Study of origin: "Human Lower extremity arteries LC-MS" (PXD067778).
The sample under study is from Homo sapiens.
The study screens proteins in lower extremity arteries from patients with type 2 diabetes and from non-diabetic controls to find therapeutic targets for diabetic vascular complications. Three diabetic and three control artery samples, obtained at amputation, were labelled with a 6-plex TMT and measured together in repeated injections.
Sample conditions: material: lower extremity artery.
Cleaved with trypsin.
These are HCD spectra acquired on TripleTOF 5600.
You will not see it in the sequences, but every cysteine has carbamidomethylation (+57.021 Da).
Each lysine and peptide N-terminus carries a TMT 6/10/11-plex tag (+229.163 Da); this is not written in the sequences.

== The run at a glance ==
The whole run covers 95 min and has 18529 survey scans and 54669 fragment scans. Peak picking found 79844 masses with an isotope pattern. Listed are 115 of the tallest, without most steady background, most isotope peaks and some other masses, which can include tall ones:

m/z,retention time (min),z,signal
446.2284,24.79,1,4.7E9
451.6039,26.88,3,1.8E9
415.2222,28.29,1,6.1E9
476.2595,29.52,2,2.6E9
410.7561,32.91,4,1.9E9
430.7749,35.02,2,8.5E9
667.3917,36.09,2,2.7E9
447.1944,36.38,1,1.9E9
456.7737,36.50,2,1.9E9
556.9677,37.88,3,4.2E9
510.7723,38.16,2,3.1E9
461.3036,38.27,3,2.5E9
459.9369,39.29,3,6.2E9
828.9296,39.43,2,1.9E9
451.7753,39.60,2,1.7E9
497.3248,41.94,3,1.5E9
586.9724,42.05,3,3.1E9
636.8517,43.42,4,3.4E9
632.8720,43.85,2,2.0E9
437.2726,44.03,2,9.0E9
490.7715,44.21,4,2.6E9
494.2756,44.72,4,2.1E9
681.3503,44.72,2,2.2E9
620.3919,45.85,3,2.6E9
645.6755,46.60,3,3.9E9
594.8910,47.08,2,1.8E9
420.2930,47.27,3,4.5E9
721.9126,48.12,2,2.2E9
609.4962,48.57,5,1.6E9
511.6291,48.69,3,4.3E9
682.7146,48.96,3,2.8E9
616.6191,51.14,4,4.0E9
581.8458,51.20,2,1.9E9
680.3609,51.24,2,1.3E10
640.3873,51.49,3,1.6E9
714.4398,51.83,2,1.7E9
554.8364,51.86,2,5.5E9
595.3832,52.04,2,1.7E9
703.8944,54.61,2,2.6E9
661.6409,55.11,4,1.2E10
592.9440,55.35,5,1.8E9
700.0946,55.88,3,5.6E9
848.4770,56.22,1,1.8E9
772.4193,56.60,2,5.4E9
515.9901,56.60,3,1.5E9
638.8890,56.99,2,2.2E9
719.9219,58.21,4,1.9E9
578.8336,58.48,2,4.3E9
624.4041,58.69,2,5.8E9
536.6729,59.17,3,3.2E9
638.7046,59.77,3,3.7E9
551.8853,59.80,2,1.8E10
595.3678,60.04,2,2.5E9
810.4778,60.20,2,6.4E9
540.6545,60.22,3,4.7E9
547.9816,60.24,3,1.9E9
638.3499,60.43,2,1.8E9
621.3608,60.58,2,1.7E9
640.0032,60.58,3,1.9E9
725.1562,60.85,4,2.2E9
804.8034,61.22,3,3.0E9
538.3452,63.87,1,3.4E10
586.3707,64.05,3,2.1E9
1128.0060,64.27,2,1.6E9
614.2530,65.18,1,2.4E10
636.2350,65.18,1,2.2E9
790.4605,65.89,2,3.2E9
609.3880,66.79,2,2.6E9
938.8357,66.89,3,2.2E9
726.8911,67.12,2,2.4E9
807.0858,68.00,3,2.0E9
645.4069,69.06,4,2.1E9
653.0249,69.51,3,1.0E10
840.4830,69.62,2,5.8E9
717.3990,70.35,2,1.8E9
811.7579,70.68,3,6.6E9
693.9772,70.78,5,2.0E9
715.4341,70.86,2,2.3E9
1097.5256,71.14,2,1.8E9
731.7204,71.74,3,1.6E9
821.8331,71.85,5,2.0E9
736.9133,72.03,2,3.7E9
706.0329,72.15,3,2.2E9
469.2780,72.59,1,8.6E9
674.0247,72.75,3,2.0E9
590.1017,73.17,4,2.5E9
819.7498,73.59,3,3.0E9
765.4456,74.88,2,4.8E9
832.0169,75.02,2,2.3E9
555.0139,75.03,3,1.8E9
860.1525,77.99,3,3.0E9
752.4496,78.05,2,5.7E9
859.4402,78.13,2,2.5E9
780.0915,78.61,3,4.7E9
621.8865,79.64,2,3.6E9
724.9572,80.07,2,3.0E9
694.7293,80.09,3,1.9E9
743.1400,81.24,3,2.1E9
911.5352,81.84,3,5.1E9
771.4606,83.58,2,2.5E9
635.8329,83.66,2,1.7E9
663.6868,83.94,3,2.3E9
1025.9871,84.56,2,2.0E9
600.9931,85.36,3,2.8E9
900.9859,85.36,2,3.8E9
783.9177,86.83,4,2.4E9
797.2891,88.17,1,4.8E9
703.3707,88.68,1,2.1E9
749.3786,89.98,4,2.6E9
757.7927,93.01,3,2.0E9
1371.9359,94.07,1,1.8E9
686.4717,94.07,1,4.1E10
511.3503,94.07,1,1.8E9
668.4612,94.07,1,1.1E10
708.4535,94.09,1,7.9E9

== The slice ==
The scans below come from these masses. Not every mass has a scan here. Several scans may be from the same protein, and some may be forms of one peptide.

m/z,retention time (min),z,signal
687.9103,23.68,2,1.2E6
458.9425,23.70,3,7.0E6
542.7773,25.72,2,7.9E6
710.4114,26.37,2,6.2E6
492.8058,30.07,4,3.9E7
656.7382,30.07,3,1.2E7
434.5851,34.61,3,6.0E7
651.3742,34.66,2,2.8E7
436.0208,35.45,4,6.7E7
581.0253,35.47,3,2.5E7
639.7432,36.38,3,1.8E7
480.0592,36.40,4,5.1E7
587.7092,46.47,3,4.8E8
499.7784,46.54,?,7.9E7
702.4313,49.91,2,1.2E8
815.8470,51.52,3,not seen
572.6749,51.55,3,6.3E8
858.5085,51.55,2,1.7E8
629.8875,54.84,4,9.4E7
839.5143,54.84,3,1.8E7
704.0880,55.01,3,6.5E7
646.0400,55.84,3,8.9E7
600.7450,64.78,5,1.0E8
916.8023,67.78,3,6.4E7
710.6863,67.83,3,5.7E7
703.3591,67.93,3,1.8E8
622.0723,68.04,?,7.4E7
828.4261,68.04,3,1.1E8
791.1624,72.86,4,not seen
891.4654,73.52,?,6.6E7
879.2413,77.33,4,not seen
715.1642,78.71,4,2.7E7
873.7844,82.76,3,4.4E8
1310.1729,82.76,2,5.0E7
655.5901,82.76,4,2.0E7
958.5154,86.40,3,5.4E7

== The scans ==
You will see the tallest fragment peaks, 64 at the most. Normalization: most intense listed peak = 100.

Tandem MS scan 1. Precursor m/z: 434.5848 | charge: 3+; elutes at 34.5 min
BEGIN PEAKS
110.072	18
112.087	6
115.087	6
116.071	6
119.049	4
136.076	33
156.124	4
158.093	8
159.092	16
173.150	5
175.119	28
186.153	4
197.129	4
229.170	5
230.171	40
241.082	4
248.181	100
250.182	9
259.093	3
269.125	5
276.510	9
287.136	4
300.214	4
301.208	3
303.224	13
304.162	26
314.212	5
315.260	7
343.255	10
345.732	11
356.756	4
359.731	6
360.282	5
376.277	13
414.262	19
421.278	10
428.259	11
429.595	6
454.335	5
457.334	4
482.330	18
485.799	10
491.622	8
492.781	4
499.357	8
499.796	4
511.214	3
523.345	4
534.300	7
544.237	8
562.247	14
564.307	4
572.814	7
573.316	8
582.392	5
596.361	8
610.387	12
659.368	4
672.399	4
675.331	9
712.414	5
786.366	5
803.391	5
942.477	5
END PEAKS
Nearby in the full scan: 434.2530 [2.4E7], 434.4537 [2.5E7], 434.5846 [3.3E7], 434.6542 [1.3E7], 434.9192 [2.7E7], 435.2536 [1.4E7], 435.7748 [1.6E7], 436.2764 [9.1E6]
Fragment matches: y1 +R = 175.119, y2 +E = 304.162, y4 +EE = 562.247, y5 +L = 675.331, y6 +Q = 803.391, b1 +L = 343.255, b2 +R = 499.357, b2²⁺ = 250.182, b3²⁺ +Q = 314.212, b6²⁺ +LEE = 499.796, y1-NH3 = 158.093, y2-NH3 = 287.136, y4-H2O = 544.237, y6-NH3 = 786.366, b2-NH3 = 482.330, b3-NH3 = 610.387, a1 = 315.260, imm(R-NH3) = 112.087, whole tag = 230.171
ID: LRQLEEER
Estimated confidence: 99%

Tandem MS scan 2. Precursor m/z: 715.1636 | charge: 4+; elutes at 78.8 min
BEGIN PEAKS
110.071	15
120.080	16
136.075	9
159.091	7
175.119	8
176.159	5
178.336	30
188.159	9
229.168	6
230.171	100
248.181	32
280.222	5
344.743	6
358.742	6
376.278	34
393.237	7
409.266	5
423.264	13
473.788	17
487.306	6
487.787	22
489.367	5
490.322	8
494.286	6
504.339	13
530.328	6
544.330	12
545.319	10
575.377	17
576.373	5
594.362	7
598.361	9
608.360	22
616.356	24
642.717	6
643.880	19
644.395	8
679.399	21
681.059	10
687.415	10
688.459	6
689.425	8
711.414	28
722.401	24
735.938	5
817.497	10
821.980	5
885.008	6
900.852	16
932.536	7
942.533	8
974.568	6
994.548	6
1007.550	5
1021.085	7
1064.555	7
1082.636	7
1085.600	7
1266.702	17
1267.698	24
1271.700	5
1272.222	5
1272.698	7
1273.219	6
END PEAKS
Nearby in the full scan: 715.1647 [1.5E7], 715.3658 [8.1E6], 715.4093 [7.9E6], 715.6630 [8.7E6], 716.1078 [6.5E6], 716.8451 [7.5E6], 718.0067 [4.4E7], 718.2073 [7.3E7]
Fragment matches: y1 +K = 376.278, y2 +Q = 504.339, y3 +A = 575.377, y4 +I = 688.459, y5 +E = 817.497, y6 +D = 932.536, y13²⁺ = 821.980, b2²⁺ +KE = 358.742, b3²⁺ +E = 423.264, b4 +E = 974.568, b4²⁺ = 487.787, b5²⁺ +L = 544.330, b6²⁺ +Q = 608.360, b7²⁺ +A = 643.880, b8²⁺ +A = 679.399, b9²⁺ +L = 735.938, b13³⁺ = 642.717, b14²⁺ +D = 1021.085, b14³⁺ = 681.059, b15²⁺ +E = 1085.600, y2-NH3 = 487.306, whole tag = 230.171
ID: KEEELQAALARLDDEIAQK
Estimated confidence: 99%

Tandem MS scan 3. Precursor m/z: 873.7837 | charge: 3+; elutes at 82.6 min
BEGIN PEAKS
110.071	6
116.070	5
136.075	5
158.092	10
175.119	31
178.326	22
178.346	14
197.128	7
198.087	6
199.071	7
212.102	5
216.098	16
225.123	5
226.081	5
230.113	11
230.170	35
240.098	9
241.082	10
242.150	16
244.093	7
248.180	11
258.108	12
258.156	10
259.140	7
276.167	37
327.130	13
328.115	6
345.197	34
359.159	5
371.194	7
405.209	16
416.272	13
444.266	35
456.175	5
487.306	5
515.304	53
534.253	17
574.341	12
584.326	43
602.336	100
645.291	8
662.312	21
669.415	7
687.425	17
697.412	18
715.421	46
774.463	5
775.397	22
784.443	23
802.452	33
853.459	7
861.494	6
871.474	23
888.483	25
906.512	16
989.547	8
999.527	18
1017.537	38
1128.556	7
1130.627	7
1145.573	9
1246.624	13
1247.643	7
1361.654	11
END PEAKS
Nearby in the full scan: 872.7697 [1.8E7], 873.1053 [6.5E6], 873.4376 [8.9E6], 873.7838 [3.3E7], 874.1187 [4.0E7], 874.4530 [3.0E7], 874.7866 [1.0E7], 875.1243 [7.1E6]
Fragment matches: y1 +R = 175.119, y2 +T = 276.167, y3 +E = 405.209, y4 +E = 534.253, y5 +Q = 662.312, y6 +L = 775.397, y7 +L = 888.483, y9 +QE = 1145.573, y10 +T = 1246.624, y11 +D = 1361.654, b1 +D = 345.197, b2 +V = 444.266, b3 +A = 515.304, b4 +S = 602.336, b5 +L = 715.421, b6 +S = 802.452, b8 +SQ = 1017.537, b9 +L = 1130.627, y1-NH3 = 158.092, y2-H2O = 258.156, y2-NH3 = 259.140, y5-NH3 = 645.291, y9-NH3 = 1128.556, b4-H2O = 584.326, b5-H2O = 697.412, b6-H2O = 784.443, b7-H2O = 871.474, b8-H2O = 999.527, a2 = 416.272, a3 = 487.306, a4 = 574.341, a5 = 687.425, a8 = 989.547, internal-SQ-H2O = 198.087, internal-TQ-H2O = 212.102, internal-SQ = 216.098, internal-TQ = 230.113, internal-QE-H2O = 240.098, internal-QL = 242.150, internal-QD = 244.093, internal-QE = 258.108, internal-TQE = 359.159, internal-QEL = 371.194, whole tag = 230.170
ID: DVASLSSQLQDTQELLQEETR
Estimated confidence: 99%

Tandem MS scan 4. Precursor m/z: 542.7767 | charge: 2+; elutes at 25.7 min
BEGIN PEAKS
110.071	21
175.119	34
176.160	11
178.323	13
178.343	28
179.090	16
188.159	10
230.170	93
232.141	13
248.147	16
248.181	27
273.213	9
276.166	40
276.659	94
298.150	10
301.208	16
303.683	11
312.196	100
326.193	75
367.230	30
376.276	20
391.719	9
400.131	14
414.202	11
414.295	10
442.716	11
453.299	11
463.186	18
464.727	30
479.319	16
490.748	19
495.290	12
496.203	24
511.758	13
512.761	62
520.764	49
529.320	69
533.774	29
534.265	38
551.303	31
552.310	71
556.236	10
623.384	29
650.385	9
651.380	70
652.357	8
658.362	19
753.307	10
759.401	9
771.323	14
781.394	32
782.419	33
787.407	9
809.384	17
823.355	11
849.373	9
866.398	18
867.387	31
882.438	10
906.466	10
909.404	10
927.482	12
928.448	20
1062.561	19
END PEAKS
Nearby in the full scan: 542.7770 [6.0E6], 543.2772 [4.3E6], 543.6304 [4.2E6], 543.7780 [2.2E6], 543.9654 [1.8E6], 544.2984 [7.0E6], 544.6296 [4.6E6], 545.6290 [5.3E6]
Fragment matches: y1 +R = 175.119, y2 +T = 276.166, y4 +E[Cation:Na]E = 556.236, b1 +A = 301.208, b2 +L = 414.295, b3 +D = 529.320, b5 +E[Cation:Na]E = 809.384, a1 = 273.213, a5 = 781.394, precursor-H2O²⁺ = 533.774, precursor-NH3²⁺ = 534.265, whole tag = 230.170
ID: ALDEETR with a sodium ion in place of a proton (+21.982 Da); the site is not settled
Estimated confidence: 55%
Other candidates: something unlisted, probability 45%

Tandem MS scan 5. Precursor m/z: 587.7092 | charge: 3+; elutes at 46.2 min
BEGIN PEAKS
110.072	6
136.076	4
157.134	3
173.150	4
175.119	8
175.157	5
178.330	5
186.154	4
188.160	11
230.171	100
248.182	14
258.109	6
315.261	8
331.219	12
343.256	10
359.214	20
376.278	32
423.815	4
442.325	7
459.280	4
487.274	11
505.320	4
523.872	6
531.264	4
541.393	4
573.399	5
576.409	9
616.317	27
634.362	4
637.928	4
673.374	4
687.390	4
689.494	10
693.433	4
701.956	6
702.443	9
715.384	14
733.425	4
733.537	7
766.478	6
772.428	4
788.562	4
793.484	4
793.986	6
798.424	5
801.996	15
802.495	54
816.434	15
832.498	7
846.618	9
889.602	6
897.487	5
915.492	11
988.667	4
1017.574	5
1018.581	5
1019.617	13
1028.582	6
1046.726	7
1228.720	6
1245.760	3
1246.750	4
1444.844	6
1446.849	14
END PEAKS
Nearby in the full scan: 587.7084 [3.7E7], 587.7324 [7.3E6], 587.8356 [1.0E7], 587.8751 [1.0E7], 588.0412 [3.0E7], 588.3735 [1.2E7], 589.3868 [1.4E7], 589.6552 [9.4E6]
Fragment matches: y1 +K = 376.278, y2 +K = 733.537, y3 +L = 846.618, y3²⁺ = 423.815, y5 +TV = 1046.726, y5²⁺ = 523.872, y6²⁺ +V = 573.399, y7²⁺ +E = 637.928, y8²⁺ +Q = 701.956, b1 +E = 359.214, b2 +Q = 487.274, b3 +E = 616.317, b4 +V = 715.384, b5 +T = 816.434, b6 +V = 915.492, b7 +L = 1028.582, b8²⁺ +K = 693.433, b5-H2O = 798.424, b6-H2O = 897.487, a1 = 331.219, a2 = 459.280, a4 = 687.390, whole tag = 230.171
ID: EQEVTVLKK
Estimated confidence: 99%

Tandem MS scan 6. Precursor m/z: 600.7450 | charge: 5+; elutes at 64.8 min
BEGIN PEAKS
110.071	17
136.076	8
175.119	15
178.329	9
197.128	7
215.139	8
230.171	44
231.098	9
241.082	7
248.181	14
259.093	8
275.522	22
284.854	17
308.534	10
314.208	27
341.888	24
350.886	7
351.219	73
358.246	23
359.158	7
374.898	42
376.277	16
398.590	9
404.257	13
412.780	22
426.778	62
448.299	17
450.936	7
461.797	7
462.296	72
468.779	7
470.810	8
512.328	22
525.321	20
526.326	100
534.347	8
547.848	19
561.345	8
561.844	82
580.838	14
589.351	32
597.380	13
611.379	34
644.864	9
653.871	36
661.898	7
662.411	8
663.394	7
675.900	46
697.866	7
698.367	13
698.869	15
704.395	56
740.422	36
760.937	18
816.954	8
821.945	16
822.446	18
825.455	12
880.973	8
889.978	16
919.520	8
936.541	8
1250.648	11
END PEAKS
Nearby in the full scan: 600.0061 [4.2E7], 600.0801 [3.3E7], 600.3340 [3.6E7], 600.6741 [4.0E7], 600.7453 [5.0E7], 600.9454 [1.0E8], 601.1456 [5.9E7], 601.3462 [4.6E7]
Fragment matches: y1 +R = 175.119, y4²⁺ +QFK = 404.257, y5 +E = 936.541, y5²⁺ = 468.779, y6²⁺ +L = 525.321, y7²⁺ +Q = 589.351, y8²⁺ +E = 653.871, y9²⁺ +T = 704.395, y10²⁺ +L = 760.937, y11²⁺ +E = 825.455, y12²⁺ +E = 889.978, b2²⁺ +QK = 358.246, b3²⁺ +H = 426.778, b3³⁺ = 284.854, b4²⁺ +A = 462.296, b4³⁺ = 308.534, b5²⁺ +Q = 526.326, b5³⁺ = 351.219, b6²⁺ +A = 561.844, b6³⁺ = 374.898, b7²⁺ +V = 611.379, b8²⁺ +E = 675.900, b8³⁺ = 450.936, b9²⁺ +E = 740.422, y5-NH3 = 919.520, y7-NH3²⁺ = 580.838, y8-H2O²⁺ = 644.864, y12-H2O²⁺ = 880.973, internal-LT-H2O = 197.128, internal-LT = 215.139, internal-TE = 231.098, internal-EE-H2O = 241.082, internal-EE = 259.093, internal-TEQ = 359.158, imm(H) = 110.071, whole tag = 230.171
ID: QKHAQAVEELTEQLEQFKR
Estimated confidence: 99%

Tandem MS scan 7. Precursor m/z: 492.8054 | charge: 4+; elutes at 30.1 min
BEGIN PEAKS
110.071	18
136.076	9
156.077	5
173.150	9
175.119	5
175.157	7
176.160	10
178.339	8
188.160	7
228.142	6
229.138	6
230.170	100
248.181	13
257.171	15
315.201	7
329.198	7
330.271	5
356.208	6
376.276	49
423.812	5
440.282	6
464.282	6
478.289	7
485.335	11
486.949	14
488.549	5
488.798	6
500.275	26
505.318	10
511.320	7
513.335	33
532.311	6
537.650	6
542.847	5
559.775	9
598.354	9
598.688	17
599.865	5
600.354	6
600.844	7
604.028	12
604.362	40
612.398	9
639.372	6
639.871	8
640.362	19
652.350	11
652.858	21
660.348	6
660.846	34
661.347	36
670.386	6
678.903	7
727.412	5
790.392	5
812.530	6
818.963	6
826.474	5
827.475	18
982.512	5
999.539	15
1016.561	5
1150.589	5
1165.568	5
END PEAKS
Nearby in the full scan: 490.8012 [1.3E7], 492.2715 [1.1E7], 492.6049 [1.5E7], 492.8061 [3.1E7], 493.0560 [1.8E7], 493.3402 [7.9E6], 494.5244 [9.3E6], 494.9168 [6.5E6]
Fragment matches: y1 +K = 376.276, y2 +H = 513.335, y2²⁺ = 257.171, y3 +V = 612.398, y4²⁺ +K = 485.335, y5²⁺ +D = 542.847, y6²⁺ +N = 599.865, b4²⁺ = 329.198, b7 +LND = 999.539, b7²⁺ = 500.275, b8²⁺ +K = 678.903, b2-NH3 = 440.282, b3-NH3 = 511.320, b4-H2O = 639.372, b4-NH3 = 640.362, b7-NH3 = 982.512, b8-NH3²⁺ = 670.386, precursor-NH3⁴⁺ = 488.549, imm(H) = 110.071, whole tag = 230.170, precursor-NH3⁴⁺ 13C = 488.798
ID: ARAELNDKVHK
Estimated confidence: 99%

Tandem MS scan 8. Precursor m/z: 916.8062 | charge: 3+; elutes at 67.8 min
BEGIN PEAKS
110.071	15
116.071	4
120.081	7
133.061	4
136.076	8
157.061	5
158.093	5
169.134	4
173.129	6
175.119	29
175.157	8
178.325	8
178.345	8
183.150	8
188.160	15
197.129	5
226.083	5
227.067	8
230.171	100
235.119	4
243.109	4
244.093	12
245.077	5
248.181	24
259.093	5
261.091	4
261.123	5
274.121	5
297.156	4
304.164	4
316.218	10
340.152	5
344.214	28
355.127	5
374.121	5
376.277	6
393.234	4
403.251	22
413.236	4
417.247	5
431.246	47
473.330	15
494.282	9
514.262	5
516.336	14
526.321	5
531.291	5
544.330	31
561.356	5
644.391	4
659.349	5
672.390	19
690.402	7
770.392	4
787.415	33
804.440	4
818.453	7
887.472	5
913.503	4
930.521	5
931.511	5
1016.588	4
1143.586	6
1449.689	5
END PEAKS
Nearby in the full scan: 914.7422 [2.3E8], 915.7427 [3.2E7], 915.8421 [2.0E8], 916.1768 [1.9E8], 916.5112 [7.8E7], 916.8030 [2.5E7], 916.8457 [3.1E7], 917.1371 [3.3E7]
Fragment matches: y1 +R = 175.119, y2 +E = 304.164, y3 +L = 417.247, y4 +N = 531.291, y5 +Q = 659.349, b1 +N = 344.214, b2 +S = 431.246, b3 +L = 544.330, b4 +Q = 672.390, b5 +D = 787.415, b8 +QLD = 1143.586, y1-NH3 = 158.093, y4-NH3 = 514.262, b2-H2O = 413.236, b3-H2O = 526.321, b5-NH3 = 770.392, a1 = 316.218, a2 = 403.251, a3 = 516.336, a4 = 644.391, internal-DE-H2O = 227.067, internal-QN = 243.109, internal-QD = 244.093, internal-DE = 245.077, internal-EE = 259.093, internal-EM = 261.091, internal-DEE = 374.121, whole tag = 230.171
ID: NSLQDQLDEEMEAKQNLER
Estimated confidence: 99%

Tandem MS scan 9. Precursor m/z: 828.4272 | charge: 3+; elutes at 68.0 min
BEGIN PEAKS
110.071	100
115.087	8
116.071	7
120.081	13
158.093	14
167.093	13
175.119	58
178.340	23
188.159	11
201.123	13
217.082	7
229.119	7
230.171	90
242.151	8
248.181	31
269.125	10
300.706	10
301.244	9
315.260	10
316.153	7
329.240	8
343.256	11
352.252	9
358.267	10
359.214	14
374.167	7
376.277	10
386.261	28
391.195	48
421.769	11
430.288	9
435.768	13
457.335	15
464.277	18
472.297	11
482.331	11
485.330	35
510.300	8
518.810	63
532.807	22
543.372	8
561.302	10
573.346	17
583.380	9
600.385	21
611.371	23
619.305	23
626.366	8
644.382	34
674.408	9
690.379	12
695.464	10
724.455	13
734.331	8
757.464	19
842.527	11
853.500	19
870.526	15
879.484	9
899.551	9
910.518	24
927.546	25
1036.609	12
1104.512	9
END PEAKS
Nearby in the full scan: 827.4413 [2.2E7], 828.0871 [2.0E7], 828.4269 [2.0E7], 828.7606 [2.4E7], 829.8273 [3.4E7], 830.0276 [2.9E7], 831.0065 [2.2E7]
Fragment matches: y1 +R = 175.119, y3 +SE = 391.195, y5 +LD = 619.305, y6 +D = 734.331, y9 +LQE = 1104.512, b1 +I = 343.256, b5 = 870.526, b5²⁺ = 435.768, b6 +G = 927.546, b6²⁺ = 464.277, b7²⁺ +H = 532.807, b10²⁺ +ISD = 690.379, y1-NH3 = 158.093, y3-NH3 = 374.167, b2-NH3 = 482.331, b3-NH3 = 611.371, b4-NH3 = 724.455, b5-NH3 = 853.500, b6-NH3 = 910.518, a1 = 315.260, a5 = 842.527, a6 = 899.551, internal-IS = 201.123, internal-SE = 217.082, internal-DL = 229.119, internal-LQ = 242.151, internal-ISD = 316.153, imm(H) = 110.071, whole tag = 230.171
ID: IRELEGHISDLQEDLDSER
Estimated confidence: 99%

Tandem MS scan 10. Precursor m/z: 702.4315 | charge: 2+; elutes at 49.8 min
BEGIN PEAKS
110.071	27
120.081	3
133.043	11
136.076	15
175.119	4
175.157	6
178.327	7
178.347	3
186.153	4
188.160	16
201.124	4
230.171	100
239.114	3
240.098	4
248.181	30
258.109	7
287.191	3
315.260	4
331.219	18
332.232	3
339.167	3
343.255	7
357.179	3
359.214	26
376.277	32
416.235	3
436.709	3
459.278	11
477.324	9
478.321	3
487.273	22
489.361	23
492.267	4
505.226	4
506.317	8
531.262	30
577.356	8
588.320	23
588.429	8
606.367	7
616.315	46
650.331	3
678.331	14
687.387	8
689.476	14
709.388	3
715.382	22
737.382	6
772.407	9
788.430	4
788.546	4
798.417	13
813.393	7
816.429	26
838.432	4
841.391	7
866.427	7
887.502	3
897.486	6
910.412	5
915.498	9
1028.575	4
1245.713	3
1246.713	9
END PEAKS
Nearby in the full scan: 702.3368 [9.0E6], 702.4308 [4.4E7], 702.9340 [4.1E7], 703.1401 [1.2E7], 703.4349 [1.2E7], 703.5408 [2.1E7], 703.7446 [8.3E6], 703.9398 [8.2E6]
Compared with scan 5, the neutral mass is about 357.26 Da lighter. Shared peaks include that scan's b1, b2, b3, b4, b5, b6, b7 and y1. Shifted by that mass: that scan's y3 to 489.361 (y2 here), y5 to 689.476 (y4 here).
Fragment matches: y1 +K = 376.277, y2 +L = 489.361, y3 +V = 588.429, y4 +T = 689.476, y5 +V = 788.546, b1 +E = 359.214, b2 +Q = 487.273, b3 +E = 616.315, b4 +V = 715.382, b5 +T = 816.429, b6 +V = 915.498, b7 +L = 1028.575, b5-H2O = 798.417, b6-H2O = 897.486, a1 = 331.219, a2 = 459.278, a3 = 588.320, a4 = 687.387, a6 = 887.502, internal-VT = 201.124, internal-QE-H2O = 240.098, internal-QE = 258.109, internal-QEV-H2O = 339.167, internal-QEV = 357.179, whole tag = 230.171
ID: EQEVTVLK
Estimated confidence: 99%
Further peaks fit a co-eluting peptide: GEDFYCVTCHETK/3 at m/z 702.00, with b2 = 416.235, y2 = 477.324, b3 = 531.262, y3 = 606.367, b4 = 678.331, b5 = 841.391

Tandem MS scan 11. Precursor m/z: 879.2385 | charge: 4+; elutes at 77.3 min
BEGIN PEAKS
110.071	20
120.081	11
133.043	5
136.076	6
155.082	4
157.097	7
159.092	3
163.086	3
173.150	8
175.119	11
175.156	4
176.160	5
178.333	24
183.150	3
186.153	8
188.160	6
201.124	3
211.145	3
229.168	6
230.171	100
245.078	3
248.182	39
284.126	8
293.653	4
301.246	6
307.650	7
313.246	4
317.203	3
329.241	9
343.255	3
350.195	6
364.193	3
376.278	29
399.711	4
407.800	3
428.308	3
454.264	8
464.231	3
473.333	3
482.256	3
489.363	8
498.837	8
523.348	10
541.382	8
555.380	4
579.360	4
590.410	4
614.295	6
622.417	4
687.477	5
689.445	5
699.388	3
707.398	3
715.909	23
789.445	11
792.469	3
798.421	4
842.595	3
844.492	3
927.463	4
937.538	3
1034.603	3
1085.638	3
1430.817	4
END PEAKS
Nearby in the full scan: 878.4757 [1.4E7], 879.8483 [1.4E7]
Fragment matches: y1 +K = 376.278, y2 +L = 489.363, y4 +AE = 689.445, b6²⁺ = 579.360, b9 +ASD = 1430.817, b9²⁺ = 715.909, b10²⁺ +F = 789.445, b9-NH3²⁺ = 707.398, imm(H) = 110.071, imm(F) = 120.081, whole tag = 230.171
ID: RKLEGDASDFHEQIADLQAQIAELK with an M+1 precursor
Estimated confidence: 60%
Other candidates: RKLEGDASDFHEQ[Deamidated]IADLQAQIAELK, probability 10%; RKLEGDASDFHEQIADLQ[Deamidated]AQIAELK, probability 10%; RKLEGDASDFHEQIADLQAQ[Deamidated]IAELK, probability 10%
A deamidated peptide is hard to tell from a heavier isotope of the unmodified one.

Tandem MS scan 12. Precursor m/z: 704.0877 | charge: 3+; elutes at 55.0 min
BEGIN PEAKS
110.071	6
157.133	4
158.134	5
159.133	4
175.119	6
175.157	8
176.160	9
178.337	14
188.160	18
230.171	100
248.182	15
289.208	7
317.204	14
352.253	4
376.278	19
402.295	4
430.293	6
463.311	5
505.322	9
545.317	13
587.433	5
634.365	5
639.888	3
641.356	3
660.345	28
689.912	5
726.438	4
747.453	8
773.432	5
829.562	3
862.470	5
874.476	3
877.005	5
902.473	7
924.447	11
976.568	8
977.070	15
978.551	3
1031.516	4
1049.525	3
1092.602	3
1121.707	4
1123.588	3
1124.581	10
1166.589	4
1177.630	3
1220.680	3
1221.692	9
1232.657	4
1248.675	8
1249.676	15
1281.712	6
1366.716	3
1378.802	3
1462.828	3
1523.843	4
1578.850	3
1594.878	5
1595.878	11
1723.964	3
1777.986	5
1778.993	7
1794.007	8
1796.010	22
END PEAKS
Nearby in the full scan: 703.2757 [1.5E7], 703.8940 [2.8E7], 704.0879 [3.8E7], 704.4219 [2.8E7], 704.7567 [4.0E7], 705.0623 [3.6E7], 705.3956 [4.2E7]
Fragment matches: no assignments
ID: unassigned

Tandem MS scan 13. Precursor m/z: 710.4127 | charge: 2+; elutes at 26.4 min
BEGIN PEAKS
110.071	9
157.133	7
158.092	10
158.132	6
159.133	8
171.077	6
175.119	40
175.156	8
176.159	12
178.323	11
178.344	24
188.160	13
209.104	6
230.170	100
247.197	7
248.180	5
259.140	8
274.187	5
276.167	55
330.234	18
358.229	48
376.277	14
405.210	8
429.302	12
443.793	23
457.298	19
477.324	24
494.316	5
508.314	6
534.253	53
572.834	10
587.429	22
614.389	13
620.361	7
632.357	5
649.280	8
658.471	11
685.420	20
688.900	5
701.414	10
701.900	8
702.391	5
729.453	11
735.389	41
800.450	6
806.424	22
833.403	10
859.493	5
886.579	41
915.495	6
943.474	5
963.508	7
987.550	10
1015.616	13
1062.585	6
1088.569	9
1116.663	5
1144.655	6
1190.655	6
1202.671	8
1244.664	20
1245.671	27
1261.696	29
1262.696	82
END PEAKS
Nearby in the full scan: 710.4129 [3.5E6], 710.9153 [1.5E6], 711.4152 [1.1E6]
Fragment matches: y1 +R = 175.119, y2 +T = 276.167, y3 +E = 405.210, y4 +E = 534.253, y5 +D = 649.280, y7 +AL = 833.403, b1 +K = 587.429, b2 +A = 658.471, b4 +LD = 886.579, b4²⁺ = 443.793, b5 +E = 1015.616, b5²⁺ = 508.314, b6 +E = 1144.655, b6²⁺ = 572.834, y1-NH3 = 158.092, y2-NH3 = 259.140, a6 = 1116.663, precursor-H2O²⁺ = 701.414, precursor-NH3²⁺ = 701.900, whole tag = 230.170
ID: KALDEETR
Estimated confidence: 99%

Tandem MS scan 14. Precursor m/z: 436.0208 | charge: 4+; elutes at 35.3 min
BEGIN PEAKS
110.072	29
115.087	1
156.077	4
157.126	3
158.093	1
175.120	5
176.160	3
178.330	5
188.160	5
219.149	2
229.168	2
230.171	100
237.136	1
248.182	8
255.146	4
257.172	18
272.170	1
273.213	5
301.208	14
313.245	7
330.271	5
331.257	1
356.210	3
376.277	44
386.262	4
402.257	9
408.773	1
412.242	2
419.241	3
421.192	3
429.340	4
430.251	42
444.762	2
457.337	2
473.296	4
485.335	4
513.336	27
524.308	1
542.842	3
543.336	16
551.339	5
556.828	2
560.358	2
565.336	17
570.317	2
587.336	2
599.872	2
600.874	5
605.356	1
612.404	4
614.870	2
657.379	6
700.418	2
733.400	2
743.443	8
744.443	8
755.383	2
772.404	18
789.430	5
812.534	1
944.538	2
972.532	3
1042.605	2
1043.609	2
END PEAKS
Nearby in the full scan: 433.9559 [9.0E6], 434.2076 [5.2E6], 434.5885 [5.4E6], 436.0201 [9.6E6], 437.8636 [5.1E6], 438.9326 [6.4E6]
Relative to scan 7, this peptide measures about 227.14 Da lighter. Shared peaks include that scan's y1, y2, y2²⁺, y3, y4²⁺ and y6²⁺. Moved by the same mass, divided by the ion's charge: scan 7's b7 to 772.404 (b5 here), b8²⁺ to 565.336 (b6²⁺ here).
Fragment matches: y1 +K = 376.277, y2 +H = 513.336, y2²⁺ = 257.172, y3 +V = 612.404, y4²⁺ +K = 485.335, y6²⁺ +ND = 599.872, b1 +A = 301.208, b2 +E = 430.251, b3 +L = 543.336, b4 +N = 657.379, b5 +D = 772.404, b6²⁺ +K = 565.336, b7²⁺ +V = 614.870, b2-H2O = 412.242, b5-NH3 = 755.383, b6-NH3²⁺ = 556.828, a1 = 273.213, a2 = 402.257, internal-VH = 237.136, internal-KV-CO = 429.340, internal-KV = 457.337, internal-DK = 473.296, internal-NDK = 587.336, internal-LNDK = 700.418, imm(H) = 110.072, whole tag = 230.171
ID: AELNDKVHK
Estimated confidence: 99%

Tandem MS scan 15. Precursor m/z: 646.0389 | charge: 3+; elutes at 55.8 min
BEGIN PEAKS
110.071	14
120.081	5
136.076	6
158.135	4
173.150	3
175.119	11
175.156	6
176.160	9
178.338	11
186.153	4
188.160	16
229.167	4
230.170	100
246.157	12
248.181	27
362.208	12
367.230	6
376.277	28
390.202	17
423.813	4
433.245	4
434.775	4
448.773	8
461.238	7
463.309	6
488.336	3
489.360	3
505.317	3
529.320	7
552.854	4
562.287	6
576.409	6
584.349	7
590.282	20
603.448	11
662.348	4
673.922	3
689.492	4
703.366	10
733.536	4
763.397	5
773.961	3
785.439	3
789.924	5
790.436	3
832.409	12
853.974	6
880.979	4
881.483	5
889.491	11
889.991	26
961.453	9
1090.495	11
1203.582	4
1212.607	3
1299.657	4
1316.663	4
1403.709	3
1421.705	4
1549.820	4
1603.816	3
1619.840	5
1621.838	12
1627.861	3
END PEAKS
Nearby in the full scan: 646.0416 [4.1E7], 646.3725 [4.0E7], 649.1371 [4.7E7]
Fragment matches: no assignments
ID: no reliable match

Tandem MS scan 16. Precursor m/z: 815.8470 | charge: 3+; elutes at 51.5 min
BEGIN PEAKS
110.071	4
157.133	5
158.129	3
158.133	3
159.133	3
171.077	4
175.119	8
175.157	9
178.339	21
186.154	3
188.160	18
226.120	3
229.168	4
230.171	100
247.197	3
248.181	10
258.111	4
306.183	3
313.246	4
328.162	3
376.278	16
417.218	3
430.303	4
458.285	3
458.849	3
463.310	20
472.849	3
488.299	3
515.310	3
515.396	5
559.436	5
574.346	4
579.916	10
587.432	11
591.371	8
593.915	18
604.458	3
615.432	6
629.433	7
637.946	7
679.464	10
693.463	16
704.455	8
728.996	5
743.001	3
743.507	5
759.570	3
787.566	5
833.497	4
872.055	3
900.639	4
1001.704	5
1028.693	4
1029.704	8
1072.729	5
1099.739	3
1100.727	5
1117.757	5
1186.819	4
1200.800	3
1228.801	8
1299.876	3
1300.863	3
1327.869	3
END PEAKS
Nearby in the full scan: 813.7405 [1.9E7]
Fragment matches: y1 +K = 376.278, y2 +S = 463.310, y3 +Q = 591.371, y4 +L = 704.455, y5 +E = 833.497, b1 +K = 587.432, b2²⁺ +K = 472.849, b4 +LE = 1186.819, b4²⁺ = 593.915, b5²⁺ +A = 629.433, b6²⁺ +Q = 693.463, b7²⁺ +V = 743.001, y3-NH3 = 574.346, a1 = 559.436, whole tag = 230.171, b7²⁺ 13C = 743.507
ID: KKLEAQVQELQSK
Estimated confidence: 99%

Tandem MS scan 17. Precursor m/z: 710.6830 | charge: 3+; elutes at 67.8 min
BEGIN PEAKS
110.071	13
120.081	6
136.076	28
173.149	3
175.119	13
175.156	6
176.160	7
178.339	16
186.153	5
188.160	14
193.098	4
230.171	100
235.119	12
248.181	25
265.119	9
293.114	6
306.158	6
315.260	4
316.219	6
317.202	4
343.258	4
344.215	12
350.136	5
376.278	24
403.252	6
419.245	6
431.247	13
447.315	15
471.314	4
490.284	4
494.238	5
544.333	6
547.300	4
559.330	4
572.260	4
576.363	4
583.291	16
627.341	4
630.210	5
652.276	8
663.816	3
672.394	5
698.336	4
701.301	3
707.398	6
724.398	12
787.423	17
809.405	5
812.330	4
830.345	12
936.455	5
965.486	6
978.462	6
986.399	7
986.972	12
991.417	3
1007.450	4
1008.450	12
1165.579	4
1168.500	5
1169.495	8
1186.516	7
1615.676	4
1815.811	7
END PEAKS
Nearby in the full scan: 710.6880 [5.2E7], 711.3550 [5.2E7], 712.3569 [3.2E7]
Compared with scan 8, this peptide measures about 618.37 Da lighter. Recurring here: scan 8's b1, b2, b3 and b4.
Fragment matches: y1 +K = 376.278, y2 +A = 447.315, y3 +E = 576.363, y4 +M = 707.398, y6 +EE = 965.486, b1 +N = 344.215, b2 +S = 431.247, b3 +L = 544.333, b4 +Q = 672.394, b5 +D[Cation:Na] = 809.405, b8 +QLD = 1165.579, y3-NH3 = 559.330, a1 = 316.219, a2 = 403.252, whole tag = 230.171
ID: NSLQDQLDEEMEAK plus a sodium ion in place of a proton (+21.982 Da), site not determined
Estimated confidence: 90%

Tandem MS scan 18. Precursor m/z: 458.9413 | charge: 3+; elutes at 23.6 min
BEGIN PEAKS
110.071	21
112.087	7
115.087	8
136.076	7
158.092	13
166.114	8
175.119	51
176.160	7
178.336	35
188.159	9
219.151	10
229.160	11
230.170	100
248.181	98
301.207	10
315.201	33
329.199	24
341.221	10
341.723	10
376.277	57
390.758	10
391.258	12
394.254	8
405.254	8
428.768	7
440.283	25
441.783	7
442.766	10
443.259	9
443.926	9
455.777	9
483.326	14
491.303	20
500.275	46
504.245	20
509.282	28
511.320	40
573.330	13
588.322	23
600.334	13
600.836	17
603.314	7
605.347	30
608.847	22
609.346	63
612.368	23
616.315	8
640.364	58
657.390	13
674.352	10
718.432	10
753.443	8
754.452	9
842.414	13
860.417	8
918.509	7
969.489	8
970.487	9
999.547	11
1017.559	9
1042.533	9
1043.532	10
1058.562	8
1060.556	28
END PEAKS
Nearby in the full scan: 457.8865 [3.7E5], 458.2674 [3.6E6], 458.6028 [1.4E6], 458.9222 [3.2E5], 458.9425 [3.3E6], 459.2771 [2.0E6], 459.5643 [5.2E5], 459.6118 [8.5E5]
Compared with scan 7, the neutral mass is about 593.39 Da lighter. Recurring here: that scan's b4²⁺, b7, b7²⁺ and y1.
Fragment matches: y1 +K = 376.277, y2 +D = 491.303, y3 +N = 605.347, y4 +L = 718.432, y6 +AE = 918.509, b1 +A = 301.207, b2²⁺ +R = 229.160, b4 +AE = 657.390, b4²⁺ = 329.199, b6²⁺ +LN = 442.766, b7 +D = 999.547, b7²⁺ = 500.275, y3-NH3 = 588.322, b2-NH3 = 440.283, b3-NH3 = 511.320, b4-NH3 = 640.364, b5-NH3 = 753.443, imm(R-NH3) = 112.087, whole tag = 230.170
ID: ARAELNDK
Estimated confidence: 99%

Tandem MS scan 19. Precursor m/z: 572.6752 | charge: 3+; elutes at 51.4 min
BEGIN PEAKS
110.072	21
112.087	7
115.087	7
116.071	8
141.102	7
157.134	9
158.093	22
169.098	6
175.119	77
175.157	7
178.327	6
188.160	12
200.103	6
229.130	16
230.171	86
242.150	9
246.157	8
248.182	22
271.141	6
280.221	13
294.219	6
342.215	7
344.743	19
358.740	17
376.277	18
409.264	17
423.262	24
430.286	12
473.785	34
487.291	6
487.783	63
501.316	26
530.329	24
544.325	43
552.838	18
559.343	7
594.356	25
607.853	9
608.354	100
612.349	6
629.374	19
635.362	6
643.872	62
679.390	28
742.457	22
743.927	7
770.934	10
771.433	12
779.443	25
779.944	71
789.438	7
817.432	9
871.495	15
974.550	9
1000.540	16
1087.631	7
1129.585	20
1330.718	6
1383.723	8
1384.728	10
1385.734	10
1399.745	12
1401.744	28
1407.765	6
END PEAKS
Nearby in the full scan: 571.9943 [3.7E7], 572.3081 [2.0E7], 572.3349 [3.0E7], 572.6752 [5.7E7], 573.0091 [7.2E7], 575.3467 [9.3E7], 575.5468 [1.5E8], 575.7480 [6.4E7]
Relative to scan 2, this peptide measures about 1141.62 Da lighter. Recurring here: that scan's b2²⁺, b3²⁺, b4, b4²⁺, b5²⁺, b6²⁺, b7²⁺ and b8²⁺.
Fragment matches: y1 +R = 175.119, y2 +A = 246.157, y5 +AAL = 501.316, y6 +Q = 629.374, y7 +L = 742.457, y8 +E = 871.495, y9 +E = 1000.540, y10 +E = 1129.585, b1²⁺ +K = 294.219, b2²⁺ +E = 358.740, b3²⁺ +E = 423.262, b4 +E = 974.550, b4²⁺ = 487.783, b5 +L = 1087.631, b5²⁺ = 544.325, b6²⁺ +Q = 608.354, b7²⁺ +A = 643.872, b8²⁺ +A = 679.390, y1-NH3 = 158.093, y2-NH3 = 229.130, y3-NH3 = 342.215, y6-NH3 = 612.349, b7-NH3²⁺ = 635.362, internal-QA = 200.103, internal-LQ = 242.150, internal-QAA = 271.141, imm(R-NH3) = 112.087, whole tag = 230.171
ID: KEEELQAALAR
Estimated confidence: 99%

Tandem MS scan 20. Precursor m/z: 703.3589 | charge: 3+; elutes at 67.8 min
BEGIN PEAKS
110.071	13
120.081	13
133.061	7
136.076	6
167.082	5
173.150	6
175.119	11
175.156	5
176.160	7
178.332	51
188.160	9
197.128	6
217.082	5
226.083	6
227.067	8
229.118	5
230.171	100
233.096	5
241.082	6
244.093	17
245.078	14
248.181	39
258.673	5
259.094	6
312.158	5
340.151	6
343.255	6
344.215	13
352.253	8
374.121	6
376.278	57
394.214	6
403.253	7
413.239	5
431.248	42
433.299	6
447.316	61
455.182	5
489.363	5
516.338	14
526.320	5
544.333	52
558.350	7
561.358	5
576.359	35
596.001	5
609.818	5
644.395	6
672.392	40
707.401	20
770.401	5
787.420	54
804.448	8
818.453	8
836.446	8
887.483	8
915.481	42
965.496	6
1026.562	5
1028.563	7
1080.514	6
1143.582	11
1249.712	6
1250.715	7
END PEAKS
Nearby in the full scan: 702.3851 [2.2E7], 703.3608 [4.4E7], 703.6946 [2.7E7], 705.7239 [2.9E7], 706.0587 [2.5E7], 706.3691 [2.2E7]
Relative to scan 17, this peptide measures about 21.97 Da lighter. The peaks in common include that scan's b2, b3, b4, y1, y2, y3, y4 and y6. Moved by the same mass: that scan's b5 to 787.420, b8 to 1143.582.
Fragment matches: y1 +K = 376.278, y2 +A = 447.316, y3 +E = 576.359, y4 +M = 707.401, y5 +E = 836.446, y6 +E = 965.496, y7 +D = 1080.514, b1 +N = 344.215, b2 +S = 431.248, b3 +L = 544.333, b4 +Q = 672.392, b5 +D = 787.420, b6 +Q = 915.481, b7 +L = 1028.563, b8 +D = 1143.582, y3-H2O = 558.350, b2-H2O = 413.239, b3-H2O = 526.320, b5-NH3 = 770.401, a2 = 403.253, a3 = 516.338, a4 = 644.395, a6 = 887.483, internal-DE-CO = 217.082, internal-DE-H2O = 227.067, internal-LD = 229.118, internal-EE-H2O = 241.082, internal-QD = 244.093, internal-DE = 245.078, internal-EE = 259.094, internal-DEE = 374.121, whole tag = 230.171
ID: NSLQDQLDEEMEAK
Estimated confidence: 99%

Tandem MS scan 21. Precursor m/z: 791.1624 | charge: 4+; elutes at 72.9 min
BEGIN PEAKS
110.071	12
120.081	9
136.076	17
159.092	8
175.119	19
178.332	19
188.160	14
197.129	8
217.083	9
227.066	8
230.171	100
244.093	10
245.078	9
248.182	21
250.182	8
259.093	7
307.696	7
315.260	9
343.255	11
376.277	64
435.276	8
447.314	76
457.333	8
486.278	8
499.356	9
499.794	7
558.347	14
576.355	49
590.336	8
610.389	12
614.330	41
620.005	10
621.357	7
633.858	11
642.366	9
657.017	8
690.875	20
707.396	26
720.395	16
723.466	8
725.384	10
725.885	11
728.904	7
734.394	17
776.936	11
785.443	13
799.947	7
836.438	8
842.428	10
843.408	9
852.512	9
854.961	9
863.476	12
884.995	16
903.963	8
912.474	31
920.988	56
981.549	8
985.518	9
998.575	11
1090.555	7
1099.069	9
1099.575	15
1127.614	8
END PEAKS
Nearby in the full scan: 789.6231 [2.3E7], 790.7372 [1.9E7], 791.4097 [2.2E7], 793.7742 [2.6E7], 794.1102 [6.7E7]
Relative to scan 20, this peptide measures about 1053.57 Da heavier. Recurring here: scan 20's y1, y2, y3, y4 and y5.
Fragment matches: y1 +K = 376.277, y2 +A = 447.314, y3 +E = 576.355, y4 +M = 707.396, y5 +E = 836.438, b1 +L = 343.255, b2 +R = 499.356, b2²⁺ = 250.182, b5²⁺ +QLE = 435.276, b6 +E = 998.575, b6²⁺ = 499.794, b7 +E = 1127.614, b8²⁺ +R = 642.366, b12²⁺ = 863.476, b13²⁺ +D = 920.988, b13³⁺ = 614.330, b14³⁺ +Q = 657.017, b16²⁺ +LD = 1099.069, y3-H2O = 558.347, b3-NH3 = 610.389, b4-NH3 = 723.466, b5-NH3 = 852.512, b6-NH3 = 981.549, b8-NH3²⁺ = 633.858, b9-NH3²⁺ = 690.875, b10-NH3²⁺ = 734.394, b12-NH3²⁺ = 854.961, b13-NH3²⁺ = 912.474, b16-NH3²⁺ = 1090.555, a1 = 315.260, internal-DE-CO = 217.083, internal-DE-H2O = 227.066, internal-QD = 244.093, internal-DE = 245.078, internal-EE = 259.093, whole tag = 230.171, b16²⁺ 13C = 1099.575
ID: LRQLEEERNSLQDQLDEEMEAK
Estimated confidence: 99%

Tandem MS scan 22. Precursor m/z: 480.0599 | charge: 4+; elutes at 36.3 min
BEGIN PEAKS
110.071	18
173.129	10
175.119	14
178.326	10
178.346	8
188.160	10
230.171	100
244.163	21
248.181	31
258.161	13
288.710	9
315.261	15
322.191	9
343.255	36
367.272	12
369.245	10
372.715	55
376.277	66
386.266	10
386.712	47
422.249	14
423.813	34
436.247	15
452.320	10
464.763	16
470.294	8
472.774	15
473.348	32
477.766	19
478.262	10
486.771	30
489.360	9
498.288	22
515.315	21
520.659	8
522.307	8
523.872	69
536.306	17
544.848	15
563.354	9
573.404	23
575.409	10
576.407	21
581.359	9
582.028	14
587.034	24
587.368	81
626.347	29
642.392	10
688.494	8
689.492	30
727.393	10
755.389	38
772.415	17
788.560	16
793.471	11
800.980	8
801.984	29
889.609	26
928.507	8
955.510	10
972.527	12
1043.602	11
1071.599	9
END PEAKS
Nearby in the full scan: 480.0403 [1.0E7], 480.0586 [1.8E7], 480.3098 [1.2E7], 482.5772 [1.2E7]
Compared with scan 5, the neutral mass is about 156.10 Da heavier. The peaks in common include scan 5's y1, y3²⁺, y5²⁺ and y6²⁺. Moved by the same mass: scan 5's b1 to 515.315 (b2 here), b3 to 772.415 (b4 here), b5 to 972.527 (b6 here), b6 to 1071.599 (b7 here).
Fragment matches: y1 +K = 376.277, y2²⁺ +K = 367.272, y3²⁺ +L = 423.813, y4²⁺ +V = 473.348, y5²⁺ +T = 523.872, y6²⁺ +V = 573.404, b2 +RE = 515.315, b2²⁺ = 258.161, b3²⁺ +Q = 322.191, b4 +E = 772.415, b4²⁺ = 386.712, b5²⁺ +V = 436.247, b6 +T = 972.527, b6²⁺ = 486.771, b7 +V = 1071.599, b7²⁺ = 536.306, b2-NH3 = 498.288, b3-NH3 = 626.347, b4-NH3 = 755.389, b6-NH3 = 955.510, b6-H2O²⁺ = 477.766, b6-NH3²⁺ = 478.262, a7 = 1043.602, whole tag = 230.171
ID: REQEVTVLKK
Estimated confidence: 99%

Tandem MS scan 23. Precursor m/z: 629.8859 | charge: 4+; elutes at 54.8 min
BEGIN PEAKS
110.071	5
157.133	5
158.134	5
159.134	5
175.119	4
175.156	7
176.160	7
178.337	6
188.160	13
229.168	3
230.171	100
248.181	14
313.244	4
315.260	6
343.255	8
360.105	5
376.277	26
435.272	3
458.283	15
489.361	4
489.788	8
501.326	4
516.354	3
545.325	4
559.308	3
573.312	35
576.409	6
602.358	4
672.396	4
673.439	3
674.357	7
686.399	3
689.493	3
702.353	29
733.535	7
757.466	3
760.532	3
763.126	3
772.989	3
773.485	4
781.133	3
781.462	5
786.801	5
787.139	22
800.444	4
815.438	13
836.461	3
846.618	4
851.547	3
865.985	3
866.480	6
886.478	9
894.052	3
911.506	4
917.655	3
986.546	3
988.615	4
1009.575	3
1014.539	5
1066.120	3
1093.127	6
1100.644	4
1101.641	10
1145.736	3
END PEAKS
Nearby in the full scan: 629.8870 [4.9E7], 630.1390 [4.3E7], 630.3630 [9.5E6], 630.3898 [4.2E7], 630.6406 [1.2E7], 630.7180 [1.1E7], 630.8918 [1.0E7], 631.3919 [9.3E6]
Fragment matches: y1 +K = 376.277, y2 +K = 733.535, y3 +L = 846.618, y4 +A = 917.655, y5²⁺ +N = 516.354, y6 +N = 1145.736, y9²⁺ +AQK = 851.547, b1 +L = 343.255, b2 +D = 458.283, b3 +D = 573.312, b4 +E = 702.353, b5 +I = 815.438, b6 +A = 886.478, b7 +Q = 1014.539, b8²⁺ +K = 686.399, b10²⁺ +NN = 800.444, a1 = 315.260, a4 = 674.357, internal-DDE = 360.105, whole tag = 230.171
ID: LDDEIAQKNNALKK
Estimated confidence: 99%

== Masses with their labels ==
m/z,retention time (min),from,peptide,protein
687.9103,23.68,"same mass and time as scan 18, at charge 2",ARAELNDK,MYH11
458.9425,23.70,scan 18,ARAELNDK,MYH11
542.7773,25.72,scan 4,ALDEETR with a sodium ion in place of a proton (+21.982 Da) (unlocalised) (uncertain),"MYH11 (or a close relative), if the peptide is right"
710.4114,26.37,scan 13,KALDEETR,MYH11
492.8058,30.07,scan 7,ARAELNDKVHK,MYH11
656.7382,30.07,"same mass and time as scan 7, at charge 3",ARAELNDKVHK,MYH11
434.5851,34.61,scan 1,LRQLEEER,MYH11
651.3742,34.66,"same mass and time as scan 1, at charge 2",LRQLEEER,MYH11
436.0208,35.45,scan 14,AELNDKVHK,MYH11
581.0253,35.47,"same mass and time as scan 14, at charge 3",AELNDKVHK,MYH11
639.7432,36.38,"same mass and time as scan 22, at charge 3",REQEVTVLKK,MYH11
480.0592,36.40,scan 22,REQEVTVLKK,MYH11
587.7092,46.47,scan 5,EQEVTVLKK,MYH11
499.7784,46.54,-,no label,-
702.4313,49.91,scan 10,EQEVTVLK,MYH11
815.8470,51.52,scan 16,KKLEAQVQELQSK,MYH11
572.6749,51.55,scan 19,KEEELQAALAR,MYH11 (or a close relative)
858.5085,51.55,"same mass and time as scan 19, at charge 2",KEEELQAALAR,MYH11 (or a close relative)
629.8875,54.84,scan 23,LDDEIAQKNNALKK,MYH11
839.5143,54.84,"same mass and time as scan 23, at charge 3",LDDEIAQKNNALKK,MYH11
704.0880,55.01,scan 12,no label,-
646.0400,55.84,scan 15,no label,-
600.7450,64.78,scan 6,QKHAQAVEELTEQLEQFKR,MYH11
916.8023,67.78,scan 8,NSLQDQLDEEMEAKQNLER,MYH11
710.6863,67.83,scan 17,NSLQDQLDEEMEAK + a sodium ion in place of a proton (+21.982 Da) (site open),MYH11
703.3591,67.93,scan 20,NSLQDQLDEEMEAK,MYH11
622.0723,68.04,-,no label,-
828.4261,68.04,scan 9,IRELEGHISDLQEDLDSER,MYH11
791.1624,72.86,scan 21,LRQLEEERNSLQDQLDEEMEAK,MYH11
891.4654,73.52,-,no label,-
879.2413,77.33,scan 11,RKLEGDASDFHEQIADLQAQIAELK with an M+1 precursor (uncertain),MYH11
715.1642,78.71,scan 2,KEEELQAALARLDDEIAQK,MYH11
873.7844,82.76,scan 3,DVASLSSQLQDTQELLQEETR,MYH11
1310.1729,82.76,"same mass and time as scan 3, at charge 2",DVASLSSQLQDTQELLQEETR,MYH11
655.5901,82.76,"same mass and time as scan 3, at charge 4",DVASLSSQLQDTQELLQEETR,MYH11
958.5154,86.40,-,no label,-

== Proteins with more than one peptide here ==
- Scans 1, 2, 3, 5, 6, 7, 8, 9, 10, 11, 13, 14, 16, 17, 18, 19, 20, 21, 22 and 23: 19 peptides of Myosin-11 (MYH11, P35749). These scans cover residues 1058-1082, 1088-1131, 1172-1188, 1199-1217, 1255-1267, 1274-1284, 1309-1329 and 1338-1364 of its 1972 residues. 1 of the peptides could also come from a close relative. Scan 4 may belong here too.